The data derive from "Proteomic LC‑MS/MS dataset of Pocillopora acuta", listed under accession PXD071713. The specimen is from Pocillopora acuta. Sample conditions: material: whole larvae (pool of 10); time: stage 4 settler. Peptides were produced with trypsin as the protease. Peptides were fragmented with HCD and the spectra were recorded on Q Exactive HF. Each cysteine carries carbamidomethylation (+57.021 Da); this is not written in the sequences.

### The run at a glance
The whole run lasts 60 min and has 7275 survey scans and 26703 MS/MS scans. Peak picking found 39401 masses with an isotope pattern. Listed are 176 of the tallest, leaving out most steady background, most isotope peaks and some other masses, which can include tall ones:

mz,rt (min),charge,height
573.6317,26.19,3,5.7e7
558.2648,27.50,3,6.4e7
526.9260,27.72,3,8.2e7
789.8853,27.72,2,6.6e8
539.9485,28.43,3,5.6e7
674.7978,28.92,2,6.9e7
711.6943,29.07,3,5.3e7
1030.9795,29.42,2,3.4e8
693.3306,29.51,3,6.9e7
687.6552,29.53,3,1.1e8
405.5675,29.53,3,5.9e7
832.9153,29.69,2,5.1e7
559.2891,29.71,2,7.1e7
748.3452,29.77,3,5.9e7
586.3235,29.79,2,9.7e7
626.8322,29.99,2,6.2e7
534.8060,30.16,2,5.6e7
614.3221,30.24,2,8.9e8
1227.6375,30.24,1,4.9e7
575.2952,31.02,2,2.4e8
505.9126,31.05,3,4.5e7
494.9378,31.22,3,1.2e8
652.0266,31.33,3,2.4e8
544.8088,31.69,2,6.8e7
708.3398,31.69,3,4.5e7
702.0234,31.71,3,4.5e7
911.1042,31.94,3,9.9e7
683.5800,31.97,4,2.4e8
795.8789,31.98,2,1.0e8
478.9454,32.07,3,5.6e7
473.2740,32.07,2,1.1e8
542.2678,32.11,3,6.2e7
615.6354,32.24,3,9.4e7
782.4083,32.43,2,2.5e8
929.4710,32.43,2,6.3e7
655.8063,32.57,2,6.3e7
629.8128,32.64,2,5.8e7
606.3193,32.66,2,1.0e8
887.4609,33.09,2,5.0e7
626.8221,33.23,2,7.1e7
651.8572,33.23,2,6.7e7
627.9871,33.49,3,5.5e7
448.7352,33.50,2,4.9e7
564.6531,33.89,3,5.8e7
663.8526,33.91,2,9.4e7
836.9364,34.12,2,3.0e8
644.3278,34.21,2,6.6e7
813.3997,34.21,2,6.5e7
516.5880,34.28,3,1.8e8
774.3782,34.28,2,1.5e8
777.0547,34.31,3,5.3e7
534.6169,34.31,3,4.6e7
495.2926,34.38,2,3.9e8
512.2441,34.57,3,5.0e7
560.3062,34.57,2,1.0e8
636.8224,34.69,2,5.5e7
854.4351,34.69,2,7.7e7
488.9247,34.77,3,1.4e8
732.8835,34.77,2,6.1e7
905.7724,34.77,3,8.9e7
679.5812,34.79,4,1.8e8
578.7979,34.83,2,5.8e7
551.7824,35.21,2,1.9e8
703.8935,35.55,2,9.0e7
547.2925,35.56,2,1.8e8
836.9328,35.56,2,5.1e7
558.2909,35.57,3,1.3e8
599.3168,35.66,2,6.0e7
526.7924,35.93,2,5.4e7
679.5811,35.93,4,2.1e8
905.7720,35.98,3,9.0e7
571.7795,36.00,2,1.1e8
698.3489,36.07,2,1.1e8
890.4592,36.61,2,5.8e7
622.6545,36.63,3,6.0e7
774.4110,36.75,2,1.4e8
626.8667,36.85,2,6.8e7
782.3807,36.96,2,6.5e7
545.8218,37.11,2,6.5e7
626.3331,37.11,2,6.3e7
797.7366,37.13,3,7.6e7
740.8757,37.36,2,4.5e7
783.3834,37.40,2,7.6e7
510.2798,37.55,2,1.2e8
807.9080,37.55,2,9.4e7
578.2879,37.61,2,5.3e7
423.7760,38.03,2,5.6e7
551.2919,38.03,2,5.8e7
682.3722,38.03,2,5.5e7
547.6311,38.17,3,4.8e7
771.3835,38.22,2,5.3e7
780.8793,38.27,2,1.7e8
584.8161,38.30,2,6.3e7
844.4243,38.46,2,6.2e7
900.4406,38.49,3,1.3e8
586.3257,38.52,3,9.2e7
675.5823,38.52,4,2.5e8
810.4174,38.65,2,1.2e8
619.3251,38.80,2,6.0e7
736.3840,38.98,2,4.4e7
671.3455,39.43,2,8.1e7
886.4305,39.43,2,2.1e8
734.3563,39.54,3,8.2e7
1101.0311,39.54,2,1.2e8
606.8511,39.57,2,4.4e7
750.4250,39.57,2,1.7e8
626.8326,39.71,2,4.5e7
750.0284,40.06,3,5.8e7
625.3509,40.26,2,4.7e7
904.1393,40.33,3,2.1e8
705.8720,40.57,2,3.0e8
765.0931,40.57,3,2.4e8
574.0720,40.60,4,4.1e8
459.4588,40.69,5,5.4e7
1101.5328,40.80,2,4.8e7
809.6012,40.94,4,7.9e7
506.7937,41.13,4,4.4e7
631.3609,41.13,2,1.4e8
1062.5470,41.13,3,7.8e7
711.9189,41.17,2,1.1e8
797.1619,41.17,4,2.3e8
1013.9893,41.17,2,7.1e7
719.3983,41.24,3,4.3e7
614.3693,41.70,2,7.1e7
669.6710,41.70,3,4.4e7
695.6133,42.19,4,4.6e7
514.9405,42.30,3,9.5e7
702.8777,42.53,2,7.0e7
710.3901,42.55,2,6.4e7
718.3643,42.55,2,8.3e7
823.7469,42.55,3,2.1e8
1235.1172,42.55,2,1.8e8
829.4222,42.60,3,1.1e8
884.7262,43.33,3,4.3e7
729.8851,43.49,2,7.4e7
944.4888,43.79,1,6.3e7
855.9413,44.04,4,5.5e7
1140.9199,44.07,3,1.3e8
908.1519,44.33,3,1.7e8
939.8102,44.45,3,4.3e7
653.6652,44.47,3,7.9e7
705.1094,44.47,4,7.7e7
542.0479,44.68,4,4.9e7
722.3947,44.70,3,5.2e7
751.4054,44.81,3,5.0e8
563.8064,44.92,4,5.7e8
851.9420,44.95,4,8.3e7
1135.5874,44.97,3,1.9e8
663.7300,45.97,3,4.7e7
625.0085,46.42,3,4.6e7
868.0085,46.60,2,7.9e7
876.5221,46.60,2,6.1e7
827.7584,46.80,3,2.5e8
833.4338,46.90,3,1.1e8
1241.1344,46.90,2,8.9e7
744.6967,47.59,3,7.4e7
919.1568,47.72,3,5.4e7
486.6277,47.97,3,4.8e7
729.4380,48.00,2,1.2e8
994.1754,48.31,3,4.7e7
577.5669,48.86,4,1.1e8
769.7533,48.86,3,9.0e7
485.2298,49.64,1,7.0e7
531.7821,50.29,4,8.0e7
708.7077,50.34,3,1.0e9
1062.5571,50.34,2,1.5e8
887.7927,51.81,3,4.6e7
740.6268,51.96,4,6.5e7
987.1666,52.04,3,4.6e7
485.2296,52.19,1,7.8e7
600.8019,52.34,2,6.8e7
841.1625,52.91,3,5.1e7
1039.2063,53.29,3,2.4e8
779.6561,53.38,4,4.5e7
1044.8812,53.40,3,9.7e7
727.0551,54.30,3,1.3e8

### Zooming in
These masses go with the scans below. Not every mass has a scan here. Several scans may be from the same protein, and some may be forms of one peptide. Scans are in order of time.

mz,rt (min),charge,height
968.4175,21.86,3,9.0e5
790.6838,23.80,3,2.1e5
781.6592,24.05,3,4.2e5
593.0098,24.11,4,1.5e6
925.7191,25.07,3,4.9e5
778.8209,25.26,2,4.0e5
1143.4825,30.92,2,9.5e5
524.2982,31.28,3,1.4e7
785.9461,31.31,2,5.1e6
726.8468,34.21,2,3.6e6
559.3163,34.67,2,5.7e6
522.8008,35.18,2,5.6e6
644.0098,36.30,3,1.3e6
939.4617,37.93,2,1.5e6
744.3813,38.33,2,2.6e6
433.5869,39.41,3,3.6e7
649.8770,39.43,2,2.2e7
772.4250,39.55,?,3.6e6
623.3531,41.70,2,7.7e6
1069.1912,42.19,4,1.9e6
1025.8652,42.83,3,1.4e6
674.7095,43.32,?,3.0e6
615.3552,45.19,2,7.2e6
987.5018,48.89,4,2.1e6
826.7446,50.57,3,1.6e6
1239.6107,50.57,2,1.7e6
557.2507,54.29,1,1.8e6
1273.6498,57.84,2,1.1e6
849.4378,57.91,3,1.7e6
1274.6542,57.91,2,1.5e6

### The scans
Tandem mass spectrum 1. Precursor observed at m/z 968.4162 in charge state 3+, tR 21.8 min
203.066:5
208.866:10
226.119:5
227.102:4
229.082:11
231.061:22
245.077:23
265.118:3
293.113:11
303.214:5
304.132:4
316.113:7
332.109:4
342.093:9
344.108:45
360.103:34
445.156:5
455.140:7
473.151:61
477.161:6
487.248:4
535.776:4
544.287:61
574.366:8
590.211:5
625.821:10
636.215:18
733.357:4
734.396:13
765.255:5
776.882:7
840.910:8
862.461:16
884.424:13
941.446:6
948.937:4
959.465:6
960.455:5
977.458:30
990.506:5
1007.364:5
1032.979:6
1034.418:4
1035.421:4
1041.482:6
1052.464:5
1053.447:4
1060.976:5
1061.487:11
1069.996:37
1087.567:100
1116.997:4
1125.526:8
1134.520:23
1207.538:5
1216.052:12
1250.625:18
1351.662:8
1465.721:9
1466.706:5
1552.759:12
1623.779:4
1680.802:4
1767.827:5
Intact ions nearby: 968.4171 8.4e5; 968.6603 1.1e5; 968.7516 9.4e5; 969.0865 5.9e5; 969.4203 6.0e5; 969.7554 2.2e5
Marked peaks:
y2 +RK 303.21
y5 +SAL 574.37
y6 +C 734.40
y7 +Q 862.46
y8 +Q 990.51
y9 +P 1087.57
y9^2 544.29
y10 +Y 1250.63
y10^2 625.82
y11 +T 1351.66
y12 +N 1465.72
y12^2 733.36
y13 +S 1552.76
y13^2 776.88
y14 +A 1623.78
y15 +G 1680.80
y15^2 840.91
y16 +S 1767.83
y16^2 884.42
y17^2 +E 948.94
y18^2 +G 977.46
y19^2 +Q 1041.48
y20^2 +G 1070.00
y21^2 +E 1134.52
y22^2 +Y 1216.05
b2 +(+42.01)-AD 229.08
b3 +D 344.11
b4 +E 473.15
b5 +Y 636.22
b6 +E 765.26
b9 +GQG 1007.36
y8-NH3^2 487.25
y9-NH3^2 535.78
y19-NH3^2 1032.98
y20-NH3^2 1061.49
y21-H2O^2 1125.53
y22-NH3^2 1207.54
b4-H2O 455.14
a3 316.11
a4 445.16
int DD-CO 203.07
int PQ 226.12
int DD 231.06
int DE 245.08
int TY 265.12
int EY 293.11
int DDE-H2O 342.09
int DDE 360.10
Top candidate: (+42.01)-ADDEYEGQGESGASNTYPQQCSALRK
Confidence: confident

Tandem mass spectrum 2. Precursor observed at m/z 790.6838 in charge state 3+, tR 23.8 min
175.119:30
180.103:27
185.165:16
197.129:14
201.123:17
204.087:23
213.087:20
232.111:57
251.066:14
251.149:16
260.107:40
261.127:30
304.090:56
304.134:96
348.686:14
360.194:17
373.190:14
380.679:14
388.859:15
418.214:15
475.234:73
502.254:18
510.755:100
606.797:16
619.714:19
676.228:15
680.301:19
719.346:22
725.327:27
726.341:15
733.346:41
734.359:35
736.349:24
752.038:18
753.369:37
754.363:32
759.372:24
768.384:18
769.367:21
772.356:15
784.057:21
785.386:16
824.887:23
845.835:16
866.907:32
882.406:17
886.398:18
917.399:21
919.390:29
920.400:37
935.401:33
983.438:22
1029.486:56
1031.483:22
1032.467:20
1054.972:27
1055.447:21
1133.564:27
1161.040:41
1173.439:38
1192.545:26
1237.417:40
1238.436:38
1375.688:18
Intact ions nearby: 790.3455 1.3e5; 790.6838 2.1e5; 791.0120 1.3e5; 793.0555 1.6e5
Marked peaks:
y5^2 348.69
y6 +G 753.37
y7 +E 882.41
y8 +F 1029.49
y9 +Y 1192.55
y11^2 +PC 725.33
y16^2 1054.97
b2 +CV 260.11
b3 +L 373.19
b4^2 +K 251.15
b6 +EE 759.37
b7 +C 919.39
y6-NH3 736.35
a2 232.11
b7 isotope 920.40
Top candidate: CVLKEECPCYFEGKEYEK via the M+2 peak
Confidence: confident

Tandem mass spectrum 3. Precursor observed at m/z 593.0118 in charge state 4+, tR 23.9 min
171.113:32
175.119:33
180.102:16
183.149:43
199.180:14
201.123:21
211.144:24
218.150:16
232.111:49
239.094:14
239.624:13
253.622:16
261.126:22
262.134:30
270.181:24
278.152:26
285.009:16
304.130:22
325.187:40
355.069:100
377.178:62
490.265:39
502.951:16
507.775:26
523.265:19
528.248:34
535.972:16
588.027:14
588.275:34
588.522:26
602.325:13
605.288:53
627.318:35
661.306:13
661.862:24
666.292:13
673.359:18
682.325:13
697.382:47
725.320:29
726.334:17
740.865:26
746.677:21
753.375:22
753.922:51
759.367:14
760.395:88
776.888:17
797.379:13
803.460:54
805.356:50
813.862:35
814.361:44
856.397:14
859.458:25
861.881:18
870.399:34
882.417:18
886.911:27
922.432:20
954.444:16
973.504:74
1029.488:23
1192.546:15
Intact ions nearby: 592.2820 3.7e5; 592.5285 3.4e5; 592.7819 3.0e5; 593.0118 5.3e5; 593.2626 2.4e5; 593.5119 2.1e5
Marked peaks:
y6 753.38
y7 +E 882.42
y8 +F 1029.49
y9 +Y 1192.55
y11^2 +PC 725.32
b6 759.37
a2 232.11
Top candidate: CVLKEECPCYFEGKEYEK via the M+1 peak
Confidence: fairly confident

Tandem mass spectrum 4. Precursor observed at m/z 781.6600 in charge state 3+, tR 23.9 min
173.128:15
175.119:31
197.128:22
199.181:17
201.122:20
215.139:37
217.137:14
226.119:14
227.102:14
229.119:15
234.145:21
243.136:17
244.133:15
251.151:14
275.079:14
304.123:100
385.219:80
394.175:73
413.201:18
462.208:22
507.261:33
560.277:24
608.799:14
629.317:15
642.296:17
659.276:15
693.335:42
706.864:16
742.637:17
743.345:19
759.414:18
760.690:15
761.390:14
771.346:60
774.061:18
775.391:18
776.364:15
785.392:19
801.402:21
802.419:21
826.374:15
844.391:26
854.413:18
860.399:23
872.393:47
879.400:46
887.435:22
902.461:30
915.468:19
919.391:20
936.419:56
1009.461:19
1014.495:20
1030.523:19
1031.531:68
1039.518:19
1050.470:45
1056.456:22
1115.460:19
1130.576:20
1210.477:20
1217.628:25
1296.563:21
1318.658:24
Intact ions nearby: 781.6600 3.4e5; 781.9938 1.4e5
Marked peaks:
y2 +SK 234.15
y3 +C 394.18
y4 +L 507.26
y5 +W 693.34
y7 +GE 879.40
y8 +G 936.42
y9 +N 1050.47
y10 +C 1210.48
b3 +RVE 385.22
b5 +PC 642.30
b6 +E 771.35
b7 +T 872.39
y8-NH3 919.39
b9-H2O 1115.46
a6 743.35
Top candidate: RVEPCETCTCNGGEWLCSK
Confidence: confident

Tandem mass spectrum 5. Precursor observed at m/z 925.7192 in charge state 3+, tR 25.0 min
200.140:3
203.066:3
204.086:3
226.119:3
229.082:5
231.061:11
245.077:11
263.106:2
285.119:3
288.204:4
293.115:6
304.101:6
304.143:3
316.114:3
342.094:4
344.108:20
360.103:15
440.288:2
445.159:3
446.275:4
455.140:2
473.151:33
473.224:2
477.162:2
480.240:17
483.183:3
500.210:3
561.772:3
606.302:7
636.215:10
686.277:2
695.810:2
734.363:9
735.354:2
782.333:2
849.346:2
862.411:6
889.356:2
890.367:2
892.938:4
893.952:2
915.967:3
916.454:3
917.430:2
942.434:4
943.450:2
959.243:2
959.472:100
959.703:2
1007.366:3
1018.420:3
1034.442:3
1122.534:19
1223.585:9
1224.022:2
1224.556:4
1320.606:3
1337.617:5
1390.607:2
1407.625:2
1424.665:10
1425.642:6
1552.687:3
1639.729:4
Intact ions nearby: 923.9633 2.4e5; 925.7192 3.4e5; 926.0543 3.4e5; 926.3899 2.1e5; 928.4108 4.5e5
Relative to scan 1, this peptide measures about 128.09 Da lighter. Shared peaks include that scan's b2, b3, b4, b5 and b9. Moved by the same mass: scan 1's y5 to 446.28 (y4 here), y6 to 606.30 (y5 here), y7 to 734.36 (y6 here), y8 to 862.41 (y7 here), y9 to 959.47 (y8 here).
Marked peaks:
y2 +LR 288.20
y4 +SA 446.28
y5 +C 606.30
y6 +Q 734.36
y7 +Q 862.41
y8 +P 959.47
y8^2 480.24
y9 +Y 1122.53
y9^2 561.77
y10 +T 1223.59
y11 +N 1337.62
y12 +S 1424.67
y15 +SGA 1639.73
b2 +(+42.01)-AD 229.08
b3 +D 344.11
b4 +E 473.15
b5 +Y 636.22
b9 1007.37
y8-NH3 942.43
y11-NH3 1320.61
y12-NH3 1407.63
b4-H2O 455.14
a3 316.11
a4 445.16
int DD-CO 203.07
int PQ 226.12
int DD 231.06
int DE 245.08
int EY 293.12
int DDE-H2O 342.09
int DDE 360.10
Top candidate: (+42.01)-ADDEYEGQGESGASNTYPQQCSALR
Confidence: confident

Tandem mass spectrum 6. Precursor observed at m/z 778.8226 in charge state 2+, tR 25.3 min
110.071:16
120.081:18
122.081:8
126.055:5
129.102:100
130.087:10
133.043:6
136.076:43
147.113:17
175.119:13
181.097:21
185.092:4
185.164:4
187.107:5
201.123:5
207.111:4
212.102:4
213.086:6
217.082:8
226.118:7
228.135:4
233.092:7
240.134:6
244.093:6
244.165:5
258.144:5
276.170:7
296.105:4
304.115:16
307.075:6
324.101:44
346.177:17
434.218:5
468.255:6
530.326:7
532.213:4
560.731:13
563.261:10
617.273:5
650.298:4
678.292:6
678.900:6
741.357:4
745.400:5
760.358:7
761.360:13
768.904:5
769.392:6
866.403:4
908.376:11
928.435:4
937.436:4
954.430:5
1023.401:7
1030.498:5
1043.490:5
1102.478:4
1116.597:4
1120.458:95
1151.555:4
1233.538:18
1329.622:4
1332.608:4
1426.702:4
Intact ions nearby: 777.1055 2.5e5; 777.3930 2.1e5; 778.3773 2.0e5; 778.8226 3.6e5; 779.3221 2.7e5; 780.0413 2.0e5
Marked peaks:
y1 +R 175.12
y3 +VC 434.22
y4 +E 563.26
y5 +D 678.29
y7 +ET 908.38
y8 +D 1023.40
y9 +P 1120.46
y9^2 560.73
y10 +L 1233.54
y10^2 617.27
b2 +YC 324.10
a2 296.11
C(cam) immonium 133.04
Y immonium 136.08
Top candidate: YCLPDETDEVCR
Confidence: confident

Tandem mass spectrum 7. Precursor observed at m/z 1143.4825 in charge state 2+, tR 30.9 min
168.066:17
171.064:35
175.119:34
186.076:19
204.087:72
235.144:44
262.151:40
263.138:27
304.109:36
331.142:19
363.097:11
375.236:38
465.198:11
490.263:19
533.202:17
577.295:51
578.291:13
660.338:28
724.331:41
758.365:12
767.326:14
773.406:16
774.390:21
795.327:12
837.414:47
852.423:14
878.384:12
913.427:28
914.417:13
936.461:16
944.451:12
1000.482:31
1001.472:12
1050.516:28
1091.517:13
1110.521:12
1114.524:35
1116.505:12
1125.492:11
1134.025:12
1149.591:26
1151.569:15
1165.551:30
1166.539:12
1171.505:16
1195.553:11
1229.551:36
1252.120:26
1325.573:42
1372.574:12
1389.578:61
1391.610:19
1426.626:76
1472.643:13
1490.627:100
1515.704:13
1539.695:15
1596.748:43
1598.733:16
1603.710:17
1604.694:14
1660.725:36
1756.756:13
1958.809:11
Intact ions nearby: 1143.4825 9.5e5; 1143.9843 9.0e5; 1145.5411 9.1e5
Marked peaks:
y1 +R 175.12
y2 +S 262.15
y3 +I 375.24
y4 +D 490.26
y5 +S 577.30
y6 +M(+15.99) 724.33
y7 +L 837.41
y8 +Y 1000.48
y9 +N 1114.52
y10 +D 1229.55
y11 +C 1389.58
y12 +T 1490.63
y13 +L 1603.71
y14 +G 1660.73
b2 +VY 263.14
b4 +SD 465.20
b7 +CGL 795.33
y9-CH4SO 1050.52
y10-CH4SO 1165.55
y11-CH4SO 1325.57
y12-CH4SO 1426.63
y15-CH4SO 1756.76
a2 235.14
int CGL 331.14
int SDC 363.10
Top candidate: VYSDCGLTCDNYLM(+15.99)SDISR via the M+1 peak
Confidence: confident

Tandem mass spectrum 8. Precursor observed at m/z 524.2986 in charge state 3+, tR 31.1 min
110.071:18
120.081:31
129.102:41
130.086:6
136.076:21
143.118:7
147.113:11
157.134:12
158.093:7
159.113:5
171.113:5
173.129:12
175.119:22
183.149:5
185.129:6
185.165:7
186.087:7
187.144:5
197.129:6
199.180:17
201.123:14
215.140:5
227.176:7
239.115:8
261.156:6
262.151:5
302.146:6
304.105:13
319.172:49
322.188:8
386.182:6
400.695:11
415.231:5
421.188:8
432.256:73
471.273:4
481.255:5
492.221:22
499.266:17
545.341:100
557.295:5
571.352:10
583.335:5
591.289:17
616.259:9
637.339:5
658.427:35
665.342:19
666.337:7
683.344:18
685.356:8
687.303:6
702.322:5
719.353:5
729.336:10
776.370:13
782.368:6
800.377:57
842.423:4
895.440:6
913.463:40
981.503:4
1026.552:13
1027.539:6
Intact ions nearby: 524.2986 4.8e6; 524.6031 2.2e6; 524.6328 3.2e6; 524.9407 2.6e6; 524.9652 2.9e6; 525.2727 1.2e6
Marked peaks:
y1 +R 175.12
y2 +S 262.15
y3 +G 319.17
y4 +I 432.26
y5 +L 545.34
y6 +I 658.43
b2 +LA 185.13
b5 +KDE 557.30
b7 +GA 685.36
b8 +D 800.38
b8^2 400.70
b9 +I 913.46
b10 +I 1026.55
y1-NH3 158.09
y3-NH3 302.15
y4-NH3 415.23
b8-H2O 782.37
a2 157.13
int IG-CO 143.12
int IG 171.11
int II-CO 199.18
int II 227.18
Top candidate: LAKDEGADIILIGSR
Confidence: confident

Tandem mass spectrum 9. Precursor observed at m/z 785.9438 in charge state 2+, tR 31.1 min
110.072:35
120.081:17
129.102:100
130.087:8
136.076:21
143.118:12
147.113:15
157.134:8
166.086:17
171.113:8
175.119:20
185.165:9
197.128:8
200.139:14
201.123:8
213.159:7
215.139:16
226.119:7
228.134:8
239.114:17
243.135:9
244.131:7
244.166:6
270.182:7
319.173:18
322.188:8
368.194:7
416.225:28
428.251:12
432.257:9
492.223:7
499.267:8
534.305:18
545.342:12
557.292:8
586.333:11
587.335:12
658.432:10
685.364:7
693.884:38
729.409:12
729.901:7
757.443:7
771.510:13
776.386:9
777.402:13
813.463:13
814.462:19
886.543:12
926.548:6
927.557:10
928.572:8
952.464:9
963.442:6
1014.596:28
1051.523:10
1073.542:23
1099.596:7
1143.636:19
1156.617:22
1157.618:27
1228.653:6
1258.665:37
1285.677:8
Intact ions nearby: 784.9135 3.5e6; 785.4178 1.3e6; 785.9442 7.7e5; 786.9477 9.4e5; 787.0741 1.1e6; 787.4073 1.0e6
The same neutral mass as scan 8, in a different charge state and at about the same time. The peaks in common include scan 8's b5, y1, y3, y4, y5 and y6.
Marked peaks:
y1 +R 175.12
y3 +GS 319.17
y4 +I 432.26
y5 +L 545.34
y6 +I 658.43
y7 +I 771.51
y8 +D 886.54
y10 +GA 1014.60
y11 +E 1143.64
y12 +D 1258.67
y13^2 +K 693.88
y14^2 +A 729.41
b4 428.25
b5 +E 557.29
a2 157.13
Top candidate: LAKDEGADIILIGSR
Confidence: confident

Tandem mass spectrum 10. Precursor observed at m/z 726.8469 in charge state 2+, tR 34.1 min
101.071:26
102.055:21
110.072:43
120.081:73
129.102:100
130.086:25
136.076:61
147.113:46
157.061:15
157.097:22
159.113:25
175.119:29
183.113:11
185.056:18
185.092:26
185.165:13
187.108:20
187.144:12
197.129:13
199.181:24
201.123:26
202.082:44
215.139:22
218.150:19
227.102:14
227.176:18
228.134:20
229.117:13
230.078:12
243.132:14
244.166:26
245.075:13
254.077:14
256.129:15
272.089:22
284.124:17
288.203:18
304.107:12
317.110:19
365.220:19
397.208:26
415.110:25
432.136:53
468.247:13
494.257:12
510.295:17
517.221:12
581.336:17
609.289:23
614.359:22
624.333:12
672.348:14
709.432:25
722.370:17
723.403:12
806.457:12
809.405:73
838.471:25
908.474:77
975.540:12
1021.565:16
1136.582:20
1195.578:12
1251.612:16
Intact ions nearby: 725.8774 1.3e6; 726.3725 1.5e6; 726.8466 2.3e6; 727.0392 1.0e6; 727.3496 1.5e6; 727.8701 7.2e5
Marked peaks:
y1 +K 147.11
y2 +A 218.15
y3 +F 365.22
y4 +E 494.26
y5 +D 609.29
y6 +I 722.37
y7 +S 809.41
y8 +V 908.47
y9 +I 1021.57
y10 +D 1136.58
y11 +D 1251.61
b2 +SN 202.08
b3 +D 317.11
b4 +D 432.14
y1-H2O 129.10
y1-NH3 130.09
y2-NH3 201.12
b2-NH3 185.06
b4-NH3 415.11
E immonium 102.06
F immonium 120.08
Top candidate: SNDDIVSIDEFAK
Confidence: confident

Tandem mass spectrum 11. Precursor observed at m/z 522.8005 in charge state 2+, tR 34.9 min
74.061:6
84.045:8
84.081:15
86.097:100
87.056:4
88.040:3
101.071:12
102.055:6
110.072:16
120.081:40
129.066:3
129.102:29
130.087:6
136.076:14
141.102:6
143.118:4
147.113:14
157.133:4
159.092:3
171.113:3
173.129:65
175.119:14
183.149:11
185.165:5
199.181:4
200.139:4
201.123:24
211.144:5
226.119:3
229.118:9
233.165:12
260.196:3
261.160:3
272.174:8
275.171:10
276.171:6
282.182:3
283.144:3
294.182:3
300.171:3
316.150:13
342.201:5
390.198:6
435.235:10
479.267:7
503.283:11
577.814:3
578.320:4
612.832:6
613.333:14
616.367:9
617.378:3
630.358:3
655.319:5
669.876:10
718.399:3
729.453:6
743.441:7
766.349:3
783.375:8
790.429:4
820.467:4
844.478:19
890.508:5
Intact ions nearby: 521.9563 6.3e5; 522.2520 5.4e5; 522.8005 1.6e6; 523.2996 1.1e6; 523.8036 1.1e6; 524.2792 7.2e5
Marked peaks:
y1 +K 147.11
y3 +GA 275.17
y4 +D 390.20
y5 +L 503.28
y6 +I 616.37
y7 +L 729.45
y8 +D 844.48
b2 +SL 201.12
b3 +D 316.15
y1-H2O 129.10
y1-NH3 130.09
y2-H2O 200.14
y6-NH3^2 300.17
a2 173.13
int GA-CO 101.07
int GA 129.07
int LD 229.12
int LDL 342.20
K-NH3 immonium 84.08
L/I immonium 86.10
D immonium 88.04
Top candidate: SLDLILDGAK
Confidence: confident

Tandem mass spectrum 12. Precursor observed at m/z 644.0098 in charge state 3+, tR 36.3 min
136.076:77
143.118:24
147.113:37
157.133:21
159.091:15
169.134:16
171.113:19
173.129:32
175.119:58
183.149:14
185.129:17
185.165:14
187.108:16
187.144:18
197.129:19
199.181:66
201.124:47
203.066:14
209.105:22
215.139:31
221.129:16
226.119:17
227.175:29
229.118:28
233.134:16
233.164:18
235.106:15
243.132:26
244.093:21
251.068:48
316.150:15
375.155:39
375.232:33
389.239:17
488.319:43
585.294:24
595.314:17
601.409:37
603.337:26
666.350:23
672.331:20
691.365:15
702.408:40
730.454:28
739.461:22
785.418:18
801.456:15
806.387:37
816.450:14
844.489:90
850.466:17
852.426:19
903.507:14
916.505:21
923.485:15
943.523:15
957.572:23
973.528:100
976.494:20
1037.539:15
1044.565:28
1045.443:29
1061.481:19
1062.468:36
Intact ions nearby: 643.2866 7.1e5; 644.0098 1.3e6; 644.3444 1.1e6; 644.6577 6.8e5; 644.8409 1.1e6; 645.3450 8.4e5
Marked peaks:
y1 +K 147.11
y3 +IE 389.24
y5 +DV 603.34
y6 +V 702.41
y8 +DV 916.51
y9 +G 973.53
y10 +A 1044.57
b5 585.29
b6 +S 672.33
b7 +L 785.42
b2-NH3 226.12
Top candidate: NKNDISLTAGDVVDVIEK
Confidence: confident
Probable co-eluting peptide: NKFDISFVGIDGAEVTSK [z=3] - y7 691.37, y8 806.39, b7 852.43, y10 976.49

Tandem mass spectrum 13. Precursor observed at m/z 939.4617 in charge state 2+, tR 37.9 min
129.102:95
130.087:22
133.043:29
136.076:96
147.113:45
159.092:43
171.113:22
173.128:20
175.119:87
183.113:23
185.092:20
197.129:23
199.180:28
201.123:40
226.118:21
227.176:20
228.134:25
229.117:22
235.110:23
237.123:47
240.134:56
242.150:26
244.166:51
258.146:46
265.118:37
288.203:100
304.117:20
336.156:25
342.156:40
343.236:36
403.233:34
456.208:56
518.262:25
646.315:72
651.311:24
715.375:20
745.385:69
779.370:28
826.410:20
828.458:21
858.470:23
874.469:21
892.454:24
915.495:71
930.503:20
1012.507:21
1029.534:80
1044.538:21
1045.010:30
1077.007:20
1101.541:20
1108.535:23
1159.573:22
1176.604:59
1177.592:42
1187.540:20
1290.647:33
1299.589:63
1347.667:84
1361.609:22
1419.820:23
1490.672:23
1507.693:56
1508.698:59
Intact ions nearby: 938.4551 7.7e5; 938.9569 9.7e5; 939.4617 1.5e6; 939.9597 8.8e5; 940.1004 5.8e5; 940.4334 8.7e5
Marked peaks:
y1 +R 175.12
y2 +L 288.20
y3 +D 403.23
y4 +D 518.26
y5 +Q 646.32
y6 +V 745.39
y7 +L 858.47
y8 +G 915.50
y9 +N 1029.53
y10 +F 1176.60
y11 +N 1290.65
y12 +G 1347.67
y13 +C 1507.69
b2 +LS 201.12
b3 +G 258.15
y9-NH3 1012.51
y10-NH3 1159.57
y13-NH3 1490.67
b2-H2O 183.11
b3-H2O 240.13
a2 173.13
int GL 171.11
int VQ 228.13
int DL 229.12
C(cam) immonium 133.04
y13 isotope 1508.70
Top candidate: LSGLCGNFNGLVQDDLR
Confidence: confident

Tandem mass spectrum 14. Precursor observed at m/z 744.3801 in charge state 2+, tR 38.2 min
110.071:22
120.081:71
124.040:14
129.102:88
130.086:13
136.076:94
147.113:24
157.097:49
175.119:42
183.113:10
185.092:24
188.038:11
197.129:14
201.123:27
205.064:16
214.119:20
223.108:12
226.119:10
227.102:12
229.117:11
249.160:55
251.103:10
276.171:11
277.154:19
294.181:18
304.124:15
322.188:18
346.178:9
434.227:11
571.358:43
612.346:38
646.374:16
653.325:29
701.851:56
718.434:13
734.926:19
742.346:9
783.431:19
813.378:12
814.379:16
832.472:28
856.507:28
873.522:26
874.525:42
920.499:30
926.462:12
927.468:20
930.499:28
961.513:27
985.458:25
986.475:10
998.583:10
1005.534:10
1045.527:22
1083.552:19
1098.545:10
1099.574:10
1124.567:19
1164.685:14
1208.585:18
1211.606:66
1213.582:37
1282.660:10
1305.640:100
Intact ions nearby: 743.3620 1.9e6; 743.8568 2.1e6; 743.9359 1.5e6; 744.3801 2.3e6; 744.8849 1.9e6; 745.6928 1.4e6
Marked peaks:
y1 +K 147.11
y2 +F 294.18
y1-H2O 129.10
y1-NH3 130.09
y2-H2O 276.17
y2-NH3 277.15
b2-H2O 226.12
b2-NH3 227.10
F immonium 120.08
Top candidate: KDSNFNVFLEFK
Confidence: tentative

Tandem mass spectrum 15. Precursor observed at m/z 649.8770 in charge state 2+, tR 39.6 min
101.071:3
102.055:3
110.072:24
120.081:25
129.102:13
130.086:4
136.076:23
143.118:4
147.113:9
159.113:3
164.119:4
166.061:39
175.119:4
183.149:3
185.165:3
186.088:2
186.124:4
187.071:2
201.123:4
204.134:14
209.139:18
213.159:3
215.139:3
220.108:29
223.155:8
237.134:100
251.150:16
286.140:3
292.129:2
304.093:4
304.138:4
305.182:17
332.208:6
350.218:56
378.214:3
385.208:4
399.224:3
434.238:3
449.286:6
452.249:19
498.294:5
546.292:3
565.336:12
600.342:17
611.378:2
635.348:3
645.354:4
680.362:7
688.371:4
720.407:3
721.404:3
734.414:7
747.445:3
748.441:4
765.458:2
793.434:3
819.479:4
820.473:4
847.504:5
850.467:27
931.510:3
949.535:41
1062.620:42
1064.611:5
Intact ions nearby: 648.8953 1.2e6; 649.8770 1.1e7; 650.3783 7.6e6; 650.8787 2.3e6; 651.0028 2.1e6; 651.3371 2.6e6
Marked peaks:
y1 +K 147.11
y2 +G 204.13
y3 +T 305.18
y4 +F 452.25
y5 +I 565.34
y6 +D 680.36
y8 +GL 850.47
y9 +V 949.54
y10 +L 1062.62
y11^2 +H 600.34
b2 +VH 237.13
b3 +L 350.22
b4 +V 449.29
b7 +GLD 734.41
b8 +I 847.50
y1-H2O 129.10
y1-NH3 130.09
y2-H2O 186.12
y4-H2O 434.24
b3-H2O 332.21
a2 209.14
int LV-CO 185.17
int LV 213.16
int HL-CO 223.16
int HL 251.15
int GLD 286.14
int VGLD 385.21
int GLDI 399.22
H immonium 110.07
F immonium 120.08
Top candidate: VHLVGLDIFTGK
Confidence: confident

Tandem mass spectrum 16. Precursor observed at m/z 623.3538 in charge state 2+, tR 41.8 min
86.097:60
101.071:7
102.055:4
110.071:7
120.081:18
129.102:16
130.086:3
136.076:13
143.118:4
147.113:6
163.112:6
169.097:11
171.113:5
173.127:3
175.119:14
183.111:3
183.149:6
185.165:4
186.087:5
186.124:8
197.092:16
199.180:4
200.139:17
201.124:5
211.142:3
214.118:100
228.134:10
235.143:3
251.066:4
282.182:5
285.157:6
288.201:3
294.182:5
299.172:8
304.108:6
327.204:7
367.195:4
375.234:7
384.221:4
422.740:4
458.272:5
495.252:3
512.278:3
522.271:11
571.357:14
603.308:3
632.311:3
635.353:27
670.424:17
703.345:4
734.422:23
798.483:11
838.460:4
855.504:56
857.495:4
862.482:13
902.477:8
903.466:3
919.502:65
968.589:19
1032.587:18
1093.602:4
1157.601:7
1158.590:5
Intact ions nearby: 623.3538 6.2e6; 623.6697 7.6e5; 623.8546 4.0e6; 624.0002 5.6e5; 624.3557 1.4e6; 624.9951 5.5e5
Marked peaks:
y1 +R 175.12
y2 +L 288.20
y3 +S 375.23
y4 +M(+15.99) 522.27
y5 +I 635.35
y6 +V 734.42
y7 +Q 862.48
y8 +G 919.50
y9 +I 1032.59
b2 +VN 214.12
b3 +I 327.20
b4 +G 384.22
b5 +Q 512.28
y4-CH4SO 458.27
y5-CH4SO 571.36
y6-CH4SO 670.42
y7-CH4SO 798.48
y7-H2O^2 422.74
y8-CH4SO 855.50
y8-NH3 902.48
y9-CH4SO 968.59
b2-NH3 197.09
b4-NH3 367.20
b5-NH3 495.25
a2 186.12
int IG-CO 143.12
int IG 171.11
int SL-CO 173.13
int SL-H2O 183.11
int GQ 186.09
int NI-CO 200.14
int SL 201.12
int NI 228.13
int NIG 285.16
int IGQ 299.17
L/I immonium 86.10
Q immonium 101.07
Top candidate: VNIGQVIM(+15.99)SLR
Confidence: confident

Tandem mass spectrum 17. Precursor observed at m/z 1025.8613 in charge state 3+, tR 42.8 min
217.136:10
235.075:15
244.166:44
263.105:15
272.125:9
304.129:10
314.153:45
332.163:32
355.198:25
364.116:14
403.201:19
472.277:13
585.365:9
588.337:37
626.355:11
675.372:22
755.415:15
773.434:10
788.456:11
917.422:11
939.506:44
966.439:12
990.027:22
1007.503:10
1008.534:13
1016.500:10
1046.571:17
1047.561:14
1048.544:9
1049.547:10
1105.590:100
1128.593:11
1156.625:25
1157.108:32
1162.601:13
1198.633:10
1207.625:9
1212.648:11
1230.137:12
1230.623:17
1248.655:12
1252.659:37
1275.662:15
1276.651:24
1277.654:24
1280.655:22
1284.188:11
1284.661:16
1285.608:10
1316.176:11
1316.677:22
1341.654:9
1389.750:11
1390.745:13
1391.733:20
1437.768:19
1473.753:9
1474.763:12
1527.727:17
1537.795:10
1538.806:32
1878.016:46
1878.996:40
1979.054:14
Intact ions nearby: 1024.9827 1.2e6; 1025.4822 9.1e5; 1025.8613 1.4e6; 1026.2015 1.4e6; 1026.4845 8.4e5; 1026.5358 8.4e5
Marked peaks: no ion series assigned
Top candidate: unassigned

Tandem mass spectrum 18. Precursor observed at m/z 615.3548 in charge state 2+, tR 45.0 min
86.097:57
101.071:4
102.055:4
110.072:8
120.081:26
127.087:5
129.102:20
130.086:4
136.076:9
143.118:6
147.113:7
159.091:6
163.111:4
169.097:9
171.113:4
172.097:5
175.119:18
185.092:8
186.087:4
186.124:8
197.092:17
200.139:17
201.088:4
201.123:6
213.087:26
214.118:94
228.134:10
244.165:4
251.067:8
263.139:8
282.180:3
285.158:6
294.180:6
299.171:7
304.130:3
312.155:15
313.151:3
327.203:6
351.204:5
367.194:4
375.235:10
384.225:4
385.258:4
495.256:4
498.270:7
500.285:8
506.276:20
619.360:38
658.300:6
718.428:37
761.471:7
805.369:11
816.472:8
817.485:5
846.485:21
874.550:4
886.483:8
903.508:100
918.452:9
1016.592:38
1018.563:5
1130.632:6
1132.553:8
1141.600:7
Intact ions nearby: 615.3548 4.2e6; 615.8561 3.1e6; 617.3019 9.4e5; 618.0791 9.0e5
Relative to scan 16, the neutral mass is about 16.00 Da lighter. Shared peaks include scan 16's b2, b3, b4, y1 and y3. Shifted by that mass: scan 16's y4 to 506.28, y5 to 619.36, y6 to 718.43, y7 to 846.49, y8 to 903.51.
Marked peaks:
y1 +R 175.12
y3 +SL 375.24
y4 +M 506.28
y5 +I 619.36
y6 +V 718.43
y7 +Q 846.49
y8 +G 903.51
y9 +I 1016.59
y10 +N 1130.63
b2 +VN 214.12
b3 +I 327.20
b4 +G 384.23
y6-NH3^2 351.20
y8-NH3 886.48
y9-NH3^2 500.29
b2-NH3 197.09
b4-NH3 367.19
b5-NH3 495.26
a2 186.12
int IG-CO 143.12
int IG 171.11
int GQ 186.09
int NI-CO 200.14
int SL 201.12
int NI 228.13
int NIG 285.16
int IGQ 299.17
L/I immonium 86.10
Q immonium 101.07
Top candidate: VNIGQVIMSLR
Confidence: confident

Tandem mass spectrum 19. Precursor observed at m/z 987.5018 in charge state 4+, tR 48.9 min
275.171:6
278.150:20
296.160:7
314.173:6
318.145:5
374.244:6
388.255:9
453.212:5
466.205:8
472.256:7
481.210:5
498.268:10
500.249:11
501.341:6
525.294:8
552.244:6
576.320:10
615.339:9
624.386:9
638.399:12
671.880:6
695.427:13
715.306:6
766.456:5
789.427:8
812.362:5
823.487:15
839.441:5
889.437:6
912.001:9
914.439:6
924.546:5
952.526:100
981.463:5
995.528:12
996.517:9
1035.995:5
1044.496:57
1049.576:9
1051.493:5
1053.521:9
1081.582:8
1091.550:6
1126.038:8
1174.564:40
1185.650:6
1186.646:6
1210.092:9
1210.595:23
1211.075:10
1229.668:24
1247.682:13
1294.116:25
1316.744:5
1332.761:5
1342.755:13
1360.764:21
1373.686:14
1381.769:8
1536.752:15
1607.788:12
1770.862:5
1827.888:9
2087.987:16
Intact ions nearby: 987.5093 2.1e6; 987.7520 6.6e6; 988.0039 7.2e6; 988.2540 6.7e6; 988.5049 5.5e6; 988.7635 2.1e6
Marked peaks:
y2 +QK 275.17
y3 +L 388.26
y4 +L 501.34
y5 +H 638.40
y6 +Q 766.46
y8 +EW 1081.58
y10 +YE 1373.69
y11 +Y 1536.75
y12 +A 1607.79
y13 +Y 1770.86
y14 +G 1827.89
y14^2 914.44
y16 +PY 2087.99
y16^2 1044.50
y17^2 +Y 1126.04
y18^2 +P 1174.56
y21^2 +PAA 1294.12
b3 +LFI 374.24
b5 +IH 624.39
b6 +A 695.43
b7 +Q 823.49
b8 +E 952.53
b9 +P 1049.58
b9^2 525.29
b11 +PT 1247.68
b12 +I 1360.76
y16-NH3^2 1036.00
b11-H2O 1229.67
b11-H2O^2 615.34
b12-H2O 1342.76
b12-H2O^2 671.88
a12 1332.76
int PPT-H2O 278.15
int PPT 296.16
int PYG 318.15
int HAQE 466.21
int YPYG 481.21
int PAAPY 500.25
int PYGYA 552.24
int PYGYAY 715.31
Top candidate: LFIIHAQEPPTIPAAPYPYGYAYYEEWQHLLQK
Confidence: confident

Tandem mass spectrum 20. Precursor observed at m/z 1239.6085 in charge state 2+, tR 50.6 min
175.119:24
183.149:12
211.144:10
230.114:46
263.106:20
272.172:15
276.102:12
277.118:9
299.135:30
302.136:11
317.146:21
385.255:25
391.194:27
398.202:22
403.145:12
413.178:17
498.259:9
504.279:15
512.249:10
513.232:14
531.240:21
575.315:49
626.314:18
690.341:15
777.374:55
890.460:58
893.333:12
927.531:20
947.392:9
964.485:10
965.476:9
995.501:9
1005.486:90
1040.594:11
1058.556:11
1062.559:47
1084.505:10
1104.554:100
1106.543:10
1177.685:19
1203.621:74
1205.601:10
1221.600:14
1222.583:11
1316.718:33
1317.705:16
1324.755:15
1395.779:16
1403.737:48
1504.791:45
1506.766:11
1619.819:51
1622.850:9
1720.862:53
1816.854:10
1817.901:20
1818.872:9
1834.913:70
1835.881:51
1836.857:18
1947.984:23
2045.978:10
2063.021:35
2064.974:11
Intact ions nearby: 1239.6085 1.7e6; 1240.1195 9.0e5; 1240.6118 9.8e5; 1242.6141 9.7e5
Marked peaks:
y1 +R 175.12
y3 +SE 391.19
y4 +L 504.28
y5 +A 575.32
y6 +D 690.34
y7 +S 777.37
y8 +I 890.46
y9 +D 1005.49
y10 +V 1104.55
y11 +V 1203.62
y12 +L 1316.72
y13 +S 1403.74
y14 +T 1504.79
y15 +D 1619.82
y16 +T 1720.86
y17 +N 1834.91
y18 +L 1947.98
y19 +D 2063.02
b2 +TQ 230.11
b3 +S 317.15
b5 +VD 531.24
y19-NH3 2045.98
b3-H2O 299.14
b4-H2O 398.20
b5-H2O 513.23
b6-H2O 626.31
int SVD 302.14
Top candidate: TQSVDLNTDTSLVVDISDALSER
Confidence: confident

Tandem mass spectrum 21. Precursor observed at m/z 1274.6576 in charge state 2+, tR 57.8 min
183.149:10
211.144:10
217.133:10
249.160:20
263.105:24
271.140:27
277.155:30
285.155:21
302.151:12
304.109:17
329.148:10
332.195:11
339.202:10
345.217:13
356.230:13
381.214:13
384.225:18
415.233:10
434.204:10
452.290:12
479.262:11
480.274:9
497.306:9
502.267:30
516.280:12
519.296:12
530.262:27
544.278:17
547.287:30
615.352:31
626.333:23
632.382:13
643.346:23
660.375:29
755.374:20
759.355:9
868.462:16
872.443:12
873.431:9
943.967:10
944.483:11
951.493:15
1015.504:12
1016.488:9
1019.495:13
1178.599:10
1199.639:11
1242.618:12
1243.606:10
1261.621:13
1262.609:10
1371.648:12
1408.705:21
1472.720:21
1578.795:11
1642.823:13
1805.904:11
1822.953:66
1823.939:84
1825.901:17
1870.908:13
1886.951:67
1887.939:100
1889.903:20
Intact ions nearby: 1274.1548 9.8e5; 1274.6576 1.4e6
Marked peaks:
y3 +NAK 332.20
y4 +F 479.26
y5 +F 626.33
y6 +E 755.37
y7 +I 868.46
y8 +M(+15.99) 1015.50
y10 +NL 1242.62
y11 +E 1371.65
y12 +T 1472.72
y14 +GI 1642.82
y16 +PF 1886.95
y16^2 943.97
b2 +LY 277.16
b5 +VGN 547.29
b6 +I 660.38
y8-CH4SO 951.49
y16-CH4SO 1822.95
b4-H2O 415.23
b5-NH3 530.26
b6-NH3 643.35
b9-NH3 944.48
a2 249.16
a5 519.30
a6 632.38
int VGN 271.14
int GNI 285.16
int PFG 302.15
int VGNI 384.23
int YVGN 434.20
y16 isotope 1887.94
Top candidate: LYVGNIPFGITENLM(+15.99)IEFFNAK via the M+2 peak
Confidence: confident

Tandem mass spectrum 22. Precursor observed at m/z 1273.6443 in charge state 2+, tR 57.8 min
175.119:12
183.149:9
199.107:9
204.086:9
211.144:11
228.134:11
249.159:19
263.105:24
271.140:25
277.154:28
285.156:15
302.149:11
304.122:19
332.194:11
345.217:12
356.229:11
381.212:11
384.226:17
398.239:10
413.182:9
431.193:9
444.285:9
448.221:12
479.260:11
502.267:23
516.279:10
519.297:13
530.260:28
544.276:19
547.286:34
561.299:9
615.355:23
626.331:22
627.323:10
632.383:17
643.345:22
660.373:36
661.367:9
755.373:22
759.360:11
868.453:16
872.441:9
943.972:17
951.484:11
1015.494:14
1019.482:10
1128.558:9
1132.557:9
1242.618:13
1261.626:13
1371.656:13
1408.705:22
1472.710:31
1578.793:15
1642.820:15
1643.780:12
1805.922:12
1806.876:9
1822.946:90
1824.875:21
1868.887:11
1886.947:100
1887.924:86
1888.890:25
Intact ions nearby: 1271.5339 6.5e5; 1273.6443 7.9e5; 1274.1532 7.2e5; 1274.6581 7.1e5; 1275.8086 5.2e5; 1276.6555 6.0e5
Marked peaks:
y3 +NAK 332.19
y4 +F 479.26
y5 +F 626.33
y6 +E 755.37
y7 +I 868.45
y8 +M(+15.99) 1015.49
y10 +NL 1242.62
y11 +E 1371.66
y12 +T 1472.71
y14 +GI 1642.82
y16 +PF 1886.95
y16^2 943.97
b2 +LY 277.15
b5 +VGN 547.29
b6 +I 660.37
y12-CH4SO 1408.71
y16-CH4SO 1822.95
b5-NH3 530.26
b6-NH3 643.35
a2 249.16
a5 519.30
int VGN 271.14
int GNI 285.16
int PFG 302.15
int VGNI 384.23
int PFGIT 516.28
Top candidate: LYVGNIPFGITENLM(+15.99)IEFFNAK
Confidence: fairly confident

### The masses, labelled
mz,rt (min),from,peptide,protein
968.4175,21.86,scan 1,(+42.01)-ADDEYEGQGESGASNTYPQQCSALRK,Eukaryotic translation initiation factor 5A (A0A3M6UHA6)
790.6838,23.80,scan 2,CVLKEECPCYFEGKEYEK via the M+2 peak,Uncharacterized protein (A0AAU9X008)
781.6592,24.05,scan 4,RVEPCETCTCNGGEWLCSK,Uncharacterized protein (A0AAU9X008)
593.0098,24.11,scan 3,CVLKEECPCYFEGKEYEK via the M+1 peak,Uncharacterized protein (A0AAU9X008)
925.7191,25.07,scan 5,(+42.01)-ADDEYEGQGESGASNTYPQQCSALR,Eukaryotic translation initiation factor 5A (A0A3M6UHA6)
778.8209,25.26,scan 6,YCLPDETDEVCR,Uncharacterized protein (A0AAU9X008)
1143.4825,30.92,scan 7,VYSDCGLTCDNYLM(+15.99)SDISR via the M+1 peak,Uncharacterized protein (A0AAU9X008)
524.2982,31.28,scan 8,LAKDEGADIILIGSR,UspA domain-containing protein (A0A3M6T932)
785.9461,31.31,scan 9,LAKDEGADIILIGSR,UspA domain-containing protein (A0A3M6T932)
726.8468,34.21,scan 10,SNDDIVSIDEFAK,Uncharacterized protein (A0AAU9X008)
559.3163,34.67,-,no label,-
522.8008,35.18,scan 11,SLDLILDGAK,Uncharacterized protein (A0AAU9X008)
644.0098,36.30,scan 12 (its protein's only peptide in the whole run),NKNDISLTAGDVVDVIEK,SH3 and PX domain-containing protein 2A (A0A3M6U1F7) (rests on one peptide)
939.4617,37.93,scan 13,LSGLCGNFNGLVQDDLR,Uncharacterized protein (A0AAU9X008)
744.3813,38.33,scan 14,KDSNFNVFLEFK (uncertain),"PX domain-containing protein (A0A3M6TEA6), if the peptide is right"
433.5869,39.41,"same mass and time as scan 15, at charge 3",VHLVGLDIFTGK,Eukaryotic translation initiation factor 5A (A0A3M6UHA6)
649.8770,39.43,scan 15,VHLVGLDIFTGK,Eukaryotic translation initiation factor 5A (A0A3M6UHA6)
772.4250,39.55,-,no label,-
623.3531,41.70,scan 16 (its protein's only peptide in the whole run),VNIGQVIM(+15.99)SLR,Uncharacterized protein (A0A3M6TAU9) (rests on one peptide)
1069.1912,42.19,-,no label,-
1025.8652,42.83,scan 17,no label,-
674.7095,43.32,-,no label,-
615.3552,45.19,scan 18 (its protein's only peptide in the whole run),VNIGQVIMSLR,Uncharacterized protein (A0A3M6TAU9) (rests on one peptide)
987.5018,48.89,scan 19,LFIIHAQEPPTIPAAPYPYGYAYYEEWQHLLQK,UspA domain-containing protein (A0A3M6T932)
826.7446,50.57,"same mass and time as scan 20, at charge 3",TQSVDLNTDTSLVVDISDALSER,PX domain-containing protein (A0A3M6TEA6)
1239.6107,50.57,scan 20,TQSVDLNTDTSLVVDISDALSER,PX domain-containing protein (A0A3M6TEA6)
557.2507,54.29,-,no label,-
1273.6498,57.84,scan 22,LYVGNIPFGITENLM(+15.99)IEFFNAK,Splicing factor U2AF subunit (A0AAU9X7I7)
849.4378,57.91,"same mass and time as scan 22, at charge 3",LYVGNIPFGITENLM(+15.99)IEFFNAK,Splicing factor U2AF subunit (A0AAU9X7I7)
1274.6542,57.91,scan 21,LYVGNIPFGITENLM(+15.99)IEFFNAK via the M+2 peak,Splicing factor U2AF subunit (A0AAU9X7I7)

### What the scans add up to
- Scans 1, 5 and 15: 3 peptides of Eukaryotic translation initiation factor 5A (pdam_00014600, A0A3M6UHA6, Pocillopora damicornis). These scans cover residues 2-27 and 56-67 of its 157 residues.
- Scans 2, 3, 4, 6, 7, 10, 11 and 13: 7 peptides of Uncharacterized protein (PMEA_00014837, A0AAU9X008, Pocillopora meandrina). These scans cover residues 302-313, 431-440, 719-737, 910-922, 1088-1105, 1141-1159 and 1378-1394 of its 2170 residues.
- Scans 8, 9 and 19: 2 peptides of UspA domain-containing protein (pdam_00007095, A0A3M6T932, Pocillopora damicornis). These scans cover residues 40-72 and 112-126 of its 347 residues.